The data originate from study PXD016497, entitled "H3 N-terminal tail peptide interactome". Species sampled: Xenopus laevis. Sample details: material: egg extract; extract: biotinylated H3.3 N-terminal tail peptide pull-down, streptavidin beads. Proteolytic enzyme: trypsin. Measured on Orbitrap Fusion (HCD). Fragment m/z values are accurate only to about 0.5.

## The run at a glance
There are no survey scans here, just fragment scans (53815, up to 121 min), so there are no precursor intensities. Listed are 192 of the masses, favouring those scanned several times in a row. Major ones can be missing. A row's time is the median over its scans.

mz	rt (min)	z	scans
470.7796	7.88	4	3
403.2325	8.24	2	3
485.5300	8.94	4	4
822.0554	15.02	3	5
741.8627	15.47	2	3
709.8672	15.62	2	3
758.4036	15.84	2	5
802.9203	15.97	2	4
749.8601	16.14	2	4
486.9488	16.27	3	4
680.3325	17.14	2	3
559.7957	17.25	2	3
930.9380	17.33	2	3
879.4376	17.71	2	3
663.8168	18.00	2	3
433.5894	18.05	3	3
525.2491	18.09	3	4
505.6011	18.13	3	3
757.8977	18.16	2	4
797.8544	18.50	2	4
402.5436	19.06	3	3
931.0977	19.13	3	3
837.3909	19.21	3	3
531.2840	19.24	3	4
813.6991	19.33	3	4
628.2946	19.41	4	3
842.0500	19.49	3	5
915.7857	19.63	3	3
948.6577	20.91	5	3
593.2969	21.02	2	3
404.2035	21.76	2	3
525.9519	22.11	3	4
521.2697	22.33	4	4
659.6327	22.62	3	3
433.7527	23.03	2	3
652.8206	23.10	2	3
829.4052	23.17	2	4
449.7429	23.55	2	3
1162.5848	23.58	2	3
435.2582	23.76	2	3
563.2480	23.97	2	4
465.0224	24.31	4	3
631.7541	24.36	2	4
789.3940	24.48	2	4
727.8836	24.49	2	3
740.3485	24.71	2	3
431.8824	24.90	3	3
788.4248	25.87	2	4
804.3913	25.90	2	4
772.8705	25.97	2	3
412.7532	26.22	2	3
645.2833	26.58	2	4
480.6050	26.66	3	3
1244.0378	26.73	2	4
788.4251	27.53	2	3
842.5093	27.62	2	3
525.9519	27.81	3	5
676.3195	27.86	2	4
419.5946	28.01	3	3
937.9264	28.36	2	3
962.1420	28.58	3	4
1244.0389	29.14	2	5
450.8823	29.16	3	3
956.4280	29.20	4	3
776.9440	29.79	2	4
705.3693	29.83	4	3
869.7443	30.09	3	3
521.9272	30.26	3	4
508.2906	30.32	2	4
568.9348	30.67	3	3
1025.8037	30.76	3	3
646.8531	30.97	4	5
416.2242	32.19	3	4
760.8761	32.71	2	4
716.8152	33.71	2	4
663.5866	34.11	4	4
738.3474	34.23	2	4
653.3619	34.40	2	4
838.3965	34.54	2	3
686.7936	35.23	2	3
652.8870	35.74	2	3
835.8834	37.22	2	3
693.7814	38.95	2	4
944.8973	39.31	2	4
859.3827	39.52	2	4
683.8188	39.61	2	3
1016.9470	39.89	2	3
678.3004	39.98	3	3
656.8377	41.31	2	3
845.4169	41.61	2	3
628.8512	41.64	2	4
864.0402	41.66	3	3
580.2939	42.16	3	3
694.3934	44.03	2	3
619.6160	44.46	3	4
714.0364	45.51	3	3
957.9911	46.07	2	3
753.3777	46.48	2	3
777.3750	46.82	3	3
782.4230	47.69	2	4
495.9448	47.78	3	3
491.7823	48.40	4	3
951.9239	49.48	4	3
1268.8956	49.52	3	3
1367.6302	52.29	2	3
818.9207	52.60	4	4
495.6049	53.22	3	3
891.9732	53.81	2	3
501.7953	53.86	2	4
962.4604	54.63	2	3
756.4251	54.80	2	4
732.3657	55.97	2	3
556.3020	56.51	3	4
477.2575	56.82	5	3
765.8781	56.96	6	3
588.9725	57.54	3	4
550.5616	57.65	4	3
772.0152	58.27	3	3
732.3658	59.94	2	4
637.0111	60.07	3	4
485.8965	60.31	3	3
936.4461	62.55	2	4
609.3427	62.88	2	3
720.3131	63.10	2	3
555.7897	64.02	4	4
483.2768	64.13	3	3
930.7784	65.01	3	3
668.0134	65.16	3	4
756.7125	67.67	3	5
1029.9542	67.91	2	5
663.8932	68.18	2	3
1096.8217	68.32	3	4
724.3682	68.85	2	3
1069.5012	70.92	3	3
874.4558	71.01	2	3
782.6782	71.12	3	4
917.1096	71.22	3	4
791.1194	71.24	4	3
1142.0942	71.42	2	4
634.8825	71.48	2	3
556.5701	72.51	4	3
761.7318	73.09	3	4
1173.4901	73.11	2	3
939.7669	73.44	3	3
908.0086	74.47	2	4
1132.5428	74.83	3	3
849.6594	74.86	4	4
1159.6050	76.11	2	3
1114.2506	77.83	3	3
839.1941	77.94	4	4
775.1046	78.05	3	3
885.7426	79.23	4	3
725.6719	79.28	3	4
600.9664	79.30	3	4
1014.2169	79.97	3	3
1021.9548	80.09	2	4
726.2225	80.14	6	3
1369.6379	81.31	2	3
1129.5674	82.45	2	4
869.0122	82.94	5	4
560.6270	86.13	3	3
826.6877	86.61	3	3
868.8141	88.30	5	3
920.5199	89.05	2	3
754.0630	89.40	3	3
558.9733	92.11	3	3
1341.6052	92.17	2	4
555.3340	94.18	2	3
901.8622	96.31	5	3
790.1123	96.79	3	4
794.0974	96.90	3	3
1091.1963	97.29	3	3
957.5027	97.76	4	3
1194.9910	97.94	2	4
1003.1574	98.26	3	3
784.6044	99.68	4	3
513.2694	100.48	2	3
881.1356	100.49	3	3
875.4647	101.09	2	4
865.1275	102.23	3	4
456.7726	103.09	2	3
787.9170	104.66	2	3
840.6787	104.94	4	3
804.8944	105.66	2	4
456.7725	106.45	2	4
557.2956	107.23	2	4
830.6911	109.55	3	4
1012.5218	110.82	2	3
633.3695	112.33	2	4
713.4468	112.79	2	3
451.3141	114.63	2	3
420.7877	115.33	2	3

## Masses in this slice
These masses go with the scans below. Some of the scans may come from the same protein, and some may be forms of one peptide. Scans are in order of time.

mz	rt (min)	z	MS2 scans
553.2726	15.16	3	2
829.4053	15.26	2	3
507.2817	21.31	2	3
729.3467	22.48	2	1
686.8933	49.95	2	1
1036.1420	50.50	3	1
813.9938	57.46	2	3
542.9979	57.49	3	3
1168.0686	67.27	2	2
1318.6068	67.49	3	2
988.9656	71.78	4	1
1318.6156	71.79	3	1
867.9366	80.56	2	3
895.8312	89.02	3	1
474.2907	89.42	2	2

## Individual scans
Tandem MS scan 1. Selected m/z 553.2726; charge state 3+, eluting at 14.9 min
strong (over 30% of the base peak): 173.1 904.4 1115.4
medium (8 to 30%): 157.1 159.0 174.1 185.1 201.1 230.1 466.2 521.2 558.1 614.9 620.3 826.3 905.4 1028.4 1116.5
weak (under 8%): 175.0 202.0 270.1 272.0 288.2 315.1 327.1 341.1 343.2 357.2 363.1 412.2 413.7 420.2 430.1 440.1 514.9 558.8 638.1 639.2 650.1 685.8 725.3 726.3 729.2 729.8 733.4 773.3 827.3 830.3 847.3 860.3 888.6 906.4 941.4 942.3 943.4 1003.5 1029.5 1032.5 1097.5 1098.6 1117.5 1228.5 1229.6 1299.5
Plausible peptides: {"SLSAAISSDTSGDYKR": "99%"}
From: Annexin (anxa7.L, Q6DCF9)
Fragment matches: {"157.1": "y1-H2O", "173.1": "a2", "201.1": "b2", "270.1": "b3-H2O", "288.2": "b3", "341.1": "b4-H2O", "363.1": "y6(2+)", "412.2": "b5-H2O", "413.7": "y7(2+)", "430.1": "b5", "466.2": "y3", "514.9": "y9(2+)", "558.1": "y10(2+)", "614.9": "y11(2+)", "620.3": "y5-H2O", "638.1": "y5", "639.2": "y5 13C", "685.8": "y13(2+)", "725.3": "y6", "726.3": "y6 13C", "729.8": "y14(2+)", "733.4": "b15-H2O(2+)", "826.3": "y7", "827.3": "y7 13C", "941.4": "y8", "942.3": "y8 13C", "1028.4": "y9", "1029.5": "y9 13C", "1115.4": "y10", "1116.5": "y10 13C", "1228.5": "y11", "1229.6": "y11 13C", "1299.5": "y12"}

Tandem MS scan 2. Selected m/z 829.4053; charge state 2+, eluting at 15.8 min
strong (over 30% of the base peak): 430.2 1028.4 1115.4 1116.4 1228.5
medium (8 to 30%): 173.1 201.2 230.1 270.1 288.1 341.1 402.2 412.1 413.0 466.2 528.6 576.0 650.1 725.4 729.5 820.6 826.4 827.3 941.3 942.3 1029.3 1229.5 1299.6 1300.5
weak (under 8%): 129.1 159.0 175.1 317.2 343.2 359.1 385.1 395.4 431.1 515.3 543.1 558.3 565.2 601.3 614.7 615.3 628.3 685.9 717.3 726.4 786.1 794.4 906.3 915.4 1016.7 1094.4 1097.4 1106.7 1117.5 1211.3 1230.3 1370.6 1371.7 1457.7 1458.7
The same neutral mass as scan 1, in a different charge state. The peaks in common include scan 1's y9, y10, y10(2+), y11, y11(2+), y12, y13(2+) and y14(2+).
Plausible peptides: {"SLSAAISSDTSGDYKR": "99%"}
From: Annexin (anxa7.L, Q6DCF9)
Fragment matches: {"173.1": "a2", "175.1": "y1", "201.2": "b2", "270.1": "b3-H2O", "288.1": "b3", "341.1": "b4-H2O", "359.1": "b4", "402.2": "a5", "412.1": "b5-H2O", "413.0": "b5-H2O 13C", "430.2": "b5", "431.1": "b5 13C", "466.2": "y3", "515.3": "a6", "558.3": "y10(2+)", "614.7": "y11(2+)", "685.9": "y13(2+)", "717.3": "b8", "725.4": "y6", "726.4": "y6 13C", "729.5": "y14(2+)", "820.6": "precursor-H2O(2+)", "826.4": "y7", "915.4": "b10-H2O", "941.3": "y8", "1028.4": "y9", "1029.3": "y9 13C", "1097.4": "y10-H2O", "1115.4": "y10", "1116.4": "y10 13C", "1228.5": "y11", "1229.5": "y11 13C", "1299.6": "y12", "1300.5": "y12 13C", "1370.6": "y13", "1457.7": "y14", "1458.7": "y14 13C"}

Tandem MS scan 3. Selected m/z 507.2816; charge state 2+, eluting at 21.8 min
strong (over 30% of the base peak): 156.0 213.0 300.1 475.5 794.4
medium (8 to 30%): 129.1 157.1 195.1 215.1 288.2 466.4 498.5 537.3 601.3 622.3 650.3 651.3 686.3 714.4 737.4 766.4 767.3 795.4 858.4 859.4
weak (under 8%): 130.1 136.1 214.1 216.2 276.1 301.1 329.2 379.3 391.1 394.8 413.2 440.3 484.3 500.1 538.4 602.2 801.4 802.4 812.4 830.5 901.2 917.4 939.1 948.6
Plausible peptides: {"RM[+15.9949]LLAISGH": "99%"}
From: Annexin (anxa7.L, Q6DCF9)
Fragment matches: {"129.1": "a1", "156.0": "y1", "195.1": "y2-H2O", "213.0": "y2", "276.1": "a2", "300.1": "y3", "413.2": "y4", "484.3": "y5", "498.5": "precursor-H2O(2+)", "601.3": "b5", "714.4": "b6", "801.4": "b7", "802.4": "b7 13C", "830.5": "a8", "858.4": "b8", "859.4": "b8 13C"}

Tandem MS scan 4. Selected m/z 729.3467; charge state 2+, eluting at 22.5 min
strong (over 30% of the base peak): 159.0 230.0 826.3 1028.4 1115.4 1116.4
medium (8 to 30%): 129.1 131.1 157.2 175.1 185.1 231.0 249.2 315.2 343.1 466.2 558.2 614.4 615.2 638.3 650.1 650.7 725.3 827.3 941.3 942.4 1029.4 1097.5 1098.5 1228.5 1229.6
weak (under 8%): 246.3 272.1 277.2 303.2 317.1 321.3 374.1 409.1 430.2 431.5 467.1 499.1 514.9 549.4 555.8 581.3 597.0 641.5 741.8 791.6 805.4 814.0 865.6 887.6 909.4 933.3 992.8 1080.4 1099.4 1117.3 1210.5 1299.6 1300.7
Compared with scan 1, this peptide measures about 200.12 Da lighter. Recurring here: that scan's y7, y8, y9, y9(2+), y10, y10(2+), y11 and y12. Moved by the same mass: scan 1's b5 to 230.0 (b3 here).
Plausible peptides: {"SAAISSDTSGDYKR": "99%"}
From: Annexin (anxa7.L, Q6DCF9)
Fragment matches: {"131.1": "a2", "159.0": "b2", "175.1": "y1", "230.0": "b3", "303.2": "y2", "315.2": "a4", "343.1": "b4", "430.2": "b5", "466.2": "y3", "499.1": "b6-H2O", "514.9": "y9(2+)", "558.2": "y10(2+)", "581.3": "y4", "615.2": "y11(2+) or b7-NH3", "638.3": "y5", "650.7": "y12(2+)", "725.3": "y6", "826.3": "y7", "827.3": "y7 13C", "941.3": "y8", "942.4": "y8 13C", "1028.4": "y9", "1029.4": "y9 13C", "1115.4": "y10", "1116.4": "y10 13C", "1210.5": "y11-H2O", "1228.5": "y11", "1229.6": "y11 13C", "1299.6": "y12", "1300.7": "y12 13C"}

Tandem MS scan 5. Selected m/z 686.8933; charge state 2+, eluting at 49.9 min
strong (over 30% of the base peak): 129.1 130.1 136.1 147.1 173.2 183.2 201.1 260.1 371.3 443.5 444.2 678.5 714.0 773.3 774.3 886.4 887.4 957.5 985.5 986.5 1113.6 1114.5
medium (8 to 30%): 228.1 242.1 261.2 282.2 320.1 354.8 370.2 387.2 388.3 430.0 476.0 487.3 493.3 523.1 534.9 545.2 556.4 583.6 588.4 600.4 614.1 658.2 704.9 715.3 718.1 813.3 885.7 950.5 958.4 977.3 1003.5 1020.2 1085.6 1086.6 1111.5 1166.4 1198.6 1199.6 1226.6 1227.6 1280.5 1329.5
Plausible peptides: {"ATRSEIDLVQIK": "99%"}
From: a variant or close relative of Annexin (anxa7.L, Q6DCF9)
Fragment matches: {"129.1": "y1-H2O", "147.1": "y1", "173.2": "b2", "242.1": "y2-H2O", "260.1": "y2", "370.2": "y3-H2O", "387.2": "b7(2+)", "388.3": "y3", "487.3": "y4", "493.3": "b9(2+)", "545.2": "b5", "600.4": "y5", "658.2": "b6", "715.3": "y6", "773.3": "b7", "774.3": "b7 13C", "886.4": "b8", "887.4": "b8 13C", "957.5": "y8", "958.4": "y8 13C", "985.5": "b9", "986.5": "b9 13C", "1085.6": "a10", "1113.6": "b10", "1114.5": "b10 13C", "1198.6": "a11", "1226.6": "b11"}

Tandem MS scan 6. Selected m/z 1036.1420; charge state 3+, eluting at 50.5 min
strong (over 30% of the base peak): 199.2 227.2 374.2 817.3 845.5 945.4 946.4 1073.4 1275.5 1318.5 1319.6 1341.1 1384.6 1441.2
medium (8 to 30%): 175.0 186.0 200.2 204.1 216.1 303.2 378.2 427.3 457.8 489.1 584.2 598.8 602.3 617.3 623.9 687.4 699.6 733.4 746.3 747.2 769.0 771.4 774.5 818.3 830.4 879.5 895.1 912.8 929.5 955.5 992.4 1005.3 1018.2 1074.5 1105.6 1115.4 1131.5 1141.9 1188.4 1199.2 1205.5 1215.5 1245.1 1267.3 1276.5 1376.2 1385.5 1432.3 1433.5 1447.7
Plausible peptides: {"LLISMCQGNRDESQNVNMQQAEQDAQR": "99%"}
From: a variant or close relative of Annexin (anxa7.L, Q6DCF9)
Fragment matches: {"175.0": "y1", "199.2": "a2", "227.2": "b2", "303.2": "y2", "374.2": "y3", "427.3": "b4", "489.1": "y4", "617.3": "y5", "746.3": "y6", "817.3": "y7", "818.3": "y7 13C", "830.4": "y14(2+)", "845.5": "b15(2+)", "895.1": "b16(2+)", "929.5": "y16-H2O(2+)", "945.4": "y8", "946.4": "y8 13C", "1073.4": "y9", "1074.5": "y9 13C", "1131.5": "y19(2+)", "1275.5": "y22(2+)", "1318.5": "y11", "1319.6": "y11 13C", "1447.7": "b13"}

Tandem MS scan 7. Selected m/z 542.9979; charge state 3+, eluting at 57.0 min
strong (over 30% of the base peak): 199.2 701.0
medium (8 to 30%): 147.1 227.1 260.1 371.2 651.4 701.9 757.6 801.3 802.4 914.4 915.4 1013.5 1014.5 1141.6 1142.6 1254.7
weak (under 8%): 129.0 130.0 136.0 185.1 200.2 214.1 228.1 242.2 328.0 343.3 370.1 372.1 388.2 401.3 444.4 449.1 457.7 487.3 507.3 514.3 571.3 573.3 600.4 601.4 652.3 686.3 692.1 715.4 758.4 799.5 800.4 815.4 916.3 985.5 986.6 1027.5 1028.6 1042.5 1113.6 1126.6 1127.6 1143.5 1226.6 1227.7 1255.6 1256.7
Plausible peptides: {"IIVTRSEIDLVQIK": "99%"}
From: Annexin (anxa7.L, Q6DCF9)
Fragment matches: {"129.0": "y1-H2O", "147.1": "y1", "199.2": "a2", "227.1": "b2", "242.2": "y2-H2O", "260.1": "y2", "370.1": "y3-H2O", "371.2": "y3-NH3", "372.1": "y3-NH3 13C", "388.2": "y3", "487.3": "y4", "600.4": "y5", "601.4": "y5 13C", "651.4": "y11(2+)", "701.0": "y12(2+)", "715.4": "y6", "757.6": "y13(2+)", "799.5": "b7", "800.4": "b7 13C", "1027.5": "b9", "1028.6": "b9 13C"}

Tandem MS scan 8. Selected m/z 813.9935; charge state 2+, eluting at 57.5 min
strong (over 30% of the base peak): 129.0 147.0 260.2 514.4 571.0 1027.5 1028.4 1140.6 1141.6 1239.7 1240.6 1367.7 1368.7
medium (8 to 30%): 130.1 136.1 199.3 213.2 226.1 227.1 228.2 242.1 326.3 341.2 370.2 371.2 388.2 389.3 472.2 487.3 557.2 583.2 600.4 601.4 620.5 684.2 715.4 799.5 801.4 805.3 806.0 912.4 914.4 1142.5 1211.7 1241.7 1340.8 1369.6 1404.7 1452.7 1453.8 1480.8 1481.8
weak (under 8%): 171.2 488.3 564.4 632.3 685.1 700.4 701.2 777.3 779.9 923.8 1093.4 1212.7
Same neutral mass as scan 7, in a different charge state. Recurring here: scan 7's b7, b9, y1, y2, y3, y4, y5 and y6.
Plausible peptides: {"IIVTRSEIDLVQIK": "99%"}
From: Annexin (anxa7.L, Q6DCF9)
Fragment matches: {"129.0": "y1-H2O", "147.0": "y1", "227.1": "b2", "242.1": "y2-H2O", "260.2": "y2", "326.3": "b3", "370.2": "y3-H2O", "371.2": "y3-NH3", "388.2": "y3", "487.3": "y4", "514.4": "b9(2+)", "571.0": "b10(2+)", "583.2": "b5", "600.4": "y5", "620.5": "b11(2+)", "715.4": "y6", "799.5": "b7", "805.3": "precursor-H2O(2+)", "912.4": "b8", "1027.5": "b9", "1028.4": "b9 13C", "1140.6": "b10", "1141.6": "b10 13C", "1211.7": "a11", "1239.7": "b11", "1240.6": "b11 13C", "1367.7": "b12", "1368.7": "b12 13C", "1480.8": "b13", "1481.8": "b13 13C"}

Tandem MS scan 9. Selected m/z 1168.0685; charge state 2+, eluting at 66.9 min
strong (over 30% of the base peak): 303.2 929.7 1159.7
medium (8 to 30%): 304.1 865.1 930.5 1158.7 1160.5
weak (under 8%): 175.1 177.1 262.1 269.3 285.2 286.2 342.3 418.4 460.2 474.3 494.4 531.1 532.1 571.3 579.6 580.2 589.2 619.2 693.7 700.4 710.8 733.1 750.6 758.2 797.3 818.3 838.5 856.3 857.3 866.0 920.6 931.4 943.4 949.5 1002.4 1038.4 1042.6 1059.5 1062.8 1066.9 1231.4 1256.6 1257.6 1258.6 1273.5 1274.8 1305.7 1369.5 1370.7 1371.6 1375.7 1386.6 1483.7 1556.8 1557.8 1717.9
Plausible peptides: {"GFGTDEQTIIDVVANRSNDQR": "99%"}
From: Annexin (anxa7.L, Q6DCF9)
Fragment matches: {"175.1": "y1", "285.2": "y2-H2O", "286.2": "y2-NH3", "303.2": "y2", "532.1": "y4", "619.2": "y5", "818.3": "b8-H2O", "865.1": "y15(2+)", "920.6": "y16-H2O(2+)", "929.7": "y16(2+)", "943.4": "y8-NH3", "949.5": "b9", "1042.6": "y9-NH3", "1059.5": "y9", "1062.8": "b10", "1158.7": "y10", "1256.6": "y11-NH3", "1257.6": "y11-NH3 13C", "1386.6": "y12"}

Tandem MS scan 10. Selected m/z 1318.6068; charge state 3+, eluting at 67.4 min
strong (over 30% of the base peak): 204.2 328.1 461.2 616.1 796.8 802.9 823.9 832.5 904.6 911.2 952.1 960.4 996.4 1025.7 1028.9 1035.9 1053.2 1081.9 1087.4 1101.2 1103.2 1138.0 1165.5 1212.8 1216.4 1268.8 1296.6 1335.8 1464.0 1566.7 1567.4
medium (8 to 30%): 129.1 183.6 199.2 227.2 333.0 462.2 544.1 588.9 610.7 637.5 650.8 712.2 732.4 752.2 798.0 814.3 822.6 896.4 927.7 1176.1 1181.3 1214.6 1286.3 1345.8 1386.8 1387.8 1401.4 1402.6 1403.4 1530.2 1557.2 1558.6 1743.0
Plausible peptides: {"LLISMCQGNRDESQNVN[+0.9840]MQQAEQDAQRLYQAGEGK": "50%", "LLISMCQGN[+0.9840]RDESQNVNMQQAEQDAQRLYQAGEGK": "10%", "LLISMCQGNRDESQNVNMQ[+0.9840]QAEQDAQRLYQAGEGK": "10%", "LLISMCQGNRDESQN[+0.9840]VNMQQAEQDAQRLYQAGEGK": "5%"}
From: a variant or close relative of Annexin (anxa7.L, Q6DCF9), if the peptide is right
Fragment matches, assuming the first: {"129.1": "y1-H2O", "199.2": "a2", "204.2": "y2", "227.2": "b2", "333.0": "y3", "461.2": "y5", "732.4": "y13(2+)", "752.2": "y7", "832.5": "y15(2+)", "960.4": "b9 or y17(2+)", "1081.9": "b19(2+)", "1165.5": "b30(3+)", "1181.3": "y21-H2O(2+) or b21(2+)", "1214.6": "b11-NH3", "1335.8": "y12", "1464.0": "y13"}

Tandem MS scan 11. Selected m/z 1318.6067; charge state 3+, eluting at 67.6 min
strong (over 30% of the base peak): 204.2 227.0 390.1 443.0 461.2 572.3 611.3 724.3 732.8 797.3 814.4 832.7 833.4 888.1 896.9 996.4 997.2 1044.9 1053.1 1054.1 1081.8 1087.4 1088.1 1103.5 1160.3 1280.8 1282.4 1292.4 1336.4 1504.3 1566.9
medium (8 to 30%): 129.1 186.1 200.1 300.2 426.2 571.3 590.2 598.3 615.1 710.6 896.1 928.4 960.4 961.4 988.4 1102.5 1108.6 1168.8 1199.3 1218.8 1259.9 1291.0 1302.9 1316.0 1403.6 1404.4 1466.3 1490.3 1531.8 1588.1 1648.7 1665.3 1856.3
Plausible peptides: {"LLISMCQGNRDESQNVNMQQAEQDAQRLYQ[+0.9840]AGEGK": "55%", "LLISMCQGNRDESQNVNMQQAEQDAQ[+0.9840]RLYQAGEGK": "15%", "LLISMCQGNRDESQNVNMQQAEQDAQR[+0.9840]LYQAGEGK": "5%"}
From: a variant or close relative of Annexin (anxa7.L, Q6DCF9), if the peptide is right
Fragment matches, assuming the first: {"129.1": "y1-H2O", "186.1": "y2-H2O", "204.2": "y2", "227.0": "b2", "390.1": "y4", "461.2": "y5", "590.2": "y6", "611.3": "y11(2+)", "724.3": "b13(2+)", "732.8": "y13(2+)", "797.3": "y14(2+)", "896.9": "y16(2+)", "960.4": "b9", "961.4": "y17(2+)", "1081.8": "b19(2+)", "1336.4": "y12"}

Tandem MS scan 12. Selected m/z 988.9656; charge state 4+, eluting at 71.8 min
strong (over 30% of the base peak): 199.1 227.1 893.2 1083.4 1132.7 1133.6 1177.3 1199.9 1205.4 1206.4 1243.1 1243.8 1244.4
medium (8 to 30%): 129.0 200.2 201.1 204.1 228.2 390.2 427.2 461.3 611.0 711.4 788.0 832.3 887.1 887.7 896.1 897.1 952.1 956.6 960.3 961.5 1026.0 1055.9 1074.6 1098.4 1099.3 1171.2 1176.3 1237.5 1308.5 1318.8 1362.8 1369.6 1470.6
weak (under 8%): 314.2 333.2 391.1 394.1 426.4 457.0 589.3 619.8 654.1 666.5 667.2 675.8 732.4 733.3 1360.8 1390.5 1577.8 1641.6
Plausible peptides: {"LLISMCQGNRDESQNVNMQQAEQDAQRLYQAGEGK": "99%"}
From: a variant or close relative of Annexin (anxa7.L, Q6DCF9)
Fragment matches: {"129.0": "y1-H2O", "199.1": "a2", "204.1": "y2", "227.1": "b2", "333.2": "y3", "390.2": "y4", "427.2": "b4", "461.3": "y5", "589.3": "y6", "611.0": "y11(2+)", "732.4": "y13(2+)", "832.3": "y15(2+)", "952.1": "b17(2+)", "960.3": "b9 or y17(2+)", "1026.0": "y18(2+)", "1055.9": "y28(3+)", "1083.4": "y19(2+)", "1098.4": "y29(3+) or b10-H2O", "1132.7": "y20(2+) or y30(3+)", "1176.3": "y31(3+)", "1205.4": "y32(3+)", "1243.1": "y33(3+)", "1360.8": "b12"}

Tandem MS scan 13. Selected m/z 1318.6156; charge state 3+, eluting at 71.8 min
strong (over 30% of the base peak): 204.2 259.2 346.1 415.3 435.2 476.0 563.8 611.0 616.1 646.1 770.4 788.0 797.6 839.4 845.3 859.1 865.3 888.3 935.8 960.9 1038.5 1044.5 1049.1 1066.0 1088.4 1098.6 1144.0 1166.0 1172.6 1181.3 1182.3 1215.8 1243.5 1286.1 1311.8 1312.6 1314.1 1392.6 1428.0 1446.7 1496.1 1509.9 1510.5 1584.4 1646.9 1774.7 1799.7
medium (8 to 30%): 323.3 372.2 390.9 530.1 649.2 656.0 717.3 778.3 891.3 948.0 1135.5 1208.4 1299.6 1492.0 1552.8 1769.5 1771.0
Plausible peptides: not identified

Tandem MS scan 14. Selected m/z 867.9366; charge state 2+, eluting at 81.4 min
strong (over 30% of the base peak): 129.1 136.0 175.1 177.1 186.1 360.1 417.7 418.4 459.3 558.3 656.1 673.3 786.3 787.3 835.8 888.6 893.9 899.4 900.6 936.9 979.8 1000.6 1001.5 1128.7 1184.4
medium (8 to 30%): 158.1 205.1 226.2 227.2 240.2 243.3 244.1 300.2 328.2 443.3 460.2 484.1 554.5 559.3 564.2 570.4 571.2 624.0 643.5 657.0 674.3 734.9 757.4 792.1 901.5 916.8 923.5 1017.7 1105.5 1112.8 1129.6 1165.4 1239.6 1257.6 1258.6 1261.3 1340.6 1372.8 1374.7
Against scan 9, the neutral mass is about 600.26 Da lighter. Recurring here: that scan's y1. Shifted by that mass: that scan's y9 to 459.3 (y4 here), y10 to 558.3 (y5 here), y12 to 786.3 (y7 here).
Plausible peptides: {"GFGTDEQTIIDVVANR": "99%"}
From: Annexin (anxa7.L, Q6DCF9)
Fragment matches: {"158.1": "y1-NH3", "175.1": "y1", "177.1": "a2", "205.1": "b2", "360.1": "y3", "459.3": "y4", "558.3": "y5", "673.3": "y6", "674.3": "y6 13C", "786.3": "y7", "899.4": "y8", "900.6": "y8 13C", "1000.6": "y9", "1001.5": "y9 13C", "1128.7": "y10", "1129.6": "y10 13C", "1239.6": "y11-H2O", "1257.6": "y11", "1258.6": "y11 13C", "1372.8": "y12"}

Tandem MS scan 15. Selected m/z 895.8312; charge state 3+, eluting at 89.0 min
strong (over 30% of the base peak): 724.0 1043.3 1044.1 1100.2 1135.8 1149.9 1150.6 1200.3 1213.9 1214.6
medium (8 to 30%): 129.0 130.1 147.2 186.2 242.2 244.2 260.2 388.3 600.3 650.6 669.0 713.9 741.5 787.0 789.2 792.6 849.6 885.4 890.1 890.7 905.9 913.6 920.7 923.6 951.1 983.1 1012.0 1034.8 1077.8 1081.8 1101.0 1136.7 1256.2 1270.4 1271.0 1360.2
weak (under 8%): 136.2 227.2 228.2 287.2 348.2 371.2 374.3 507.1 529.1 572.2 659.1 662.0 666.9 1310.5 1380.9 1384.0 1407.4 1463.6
Compared with scan 5, this peptide measures about 1312.70 Da heavier. Recurring here: that scan's y2, y3 and y5. Shifted by that mass, divided by the ion's charge: that scan's b7(2+) to 1043.3 (b20(2+) here), b9(2+) to 1149.9 (b22(2+) here).
Plausible peptides: {"GAGTDDSTLIRIIATRSEIDLVQIK": "90%"}
From: a variant or close relative of Annexin (anxa7.L, Q6DCF9)
Fragment matches: {"129.0": "b2 or y1-H2O", "244.2": "y4(2+)", "260.2": "y2", "287.2": "b4", "371.2": "y3-NH3", "388.3": "y3", "600.3": "y5", "724.0": "y19(3+)", "890.1": "precursor-H2O(3+)", "1034.8": "b20-NH3(2+) or b20-H2O(2+)", "1043.3": "b20(2+)", "1100.2": "b21(2+)", "1149.9": "b22(2+)", "1213.9": "b23(2+)", "1270.4": "b24(2+) or y23-H2O(2+)"}

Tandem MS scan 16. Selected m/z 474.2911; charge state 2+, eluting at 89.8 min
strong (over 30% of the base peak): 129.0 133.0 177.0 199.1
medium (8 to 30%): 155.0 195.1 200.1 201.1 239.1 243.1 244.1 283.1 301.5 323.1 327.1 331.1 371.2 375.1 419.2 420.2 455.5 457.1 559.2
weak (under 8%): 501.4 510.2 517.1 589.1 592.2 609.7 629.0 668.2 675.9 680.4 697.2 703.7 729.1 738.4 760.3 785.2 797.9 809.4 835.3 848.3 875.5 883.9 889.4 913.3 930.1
Plausible peptides: unidentified

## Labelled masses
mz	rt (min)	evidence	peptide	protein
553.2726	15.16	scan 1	SLSAAISSDTSGDYKR	anxa7.L
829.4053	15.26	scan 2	SLSAAISSDTSGDYKR	anxa7.L
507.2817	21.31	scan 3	RM[+15.9949]LLAISGH	anxa7.L
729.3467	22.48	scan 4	SAAISSDTSGDYKR	anxa7.L
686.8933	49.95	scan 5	ATRSEIDLVQIK	a variant or close relative of anxa7.L
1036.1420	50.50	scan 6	LLISMCQGNRDESQNVNMQQAEQDAQR	a variant or close relative of anxa7.L
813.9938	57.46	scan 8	IIVTRSEIDLVQIK	anxa7.L
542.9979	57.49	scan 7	IIVTRSEIDLVQIK	anxa7.L
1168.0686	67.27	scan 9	GFGTDEQTIIDVVANRSNDQR	anxa7.L
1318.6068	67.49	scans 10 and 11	LLISMCQGNRDESQNVNMQQAEQDAQRLYQ[+0.9840]AGEGK (uncertain)	a variant or close relative of anxa7.L, if the peptide is right
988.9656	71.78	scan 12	LLISMCQGNRDESQNVNMQQAEQDAQRLYQAGEGK	a variant or close relative of anxa7.L
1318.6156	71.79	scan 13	unknown	-
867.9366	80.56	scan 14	GFGTDEQTIIDVVANR	anxa7.L
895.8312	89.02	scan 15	GAGTDDSTLIRIIATRSEIDLVQIK	a variant or close relative of anxa7.L
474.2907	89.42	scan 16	unknown	-

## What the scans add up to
- Scans 1, 2, 3, 4, 5, 6, 7, 8, 9, 12, 14 and 15: 10 peptides of Annexin (anxa7.L, Q6DCF9) or of its close relatives. Scans 10 and 11 may belong here too.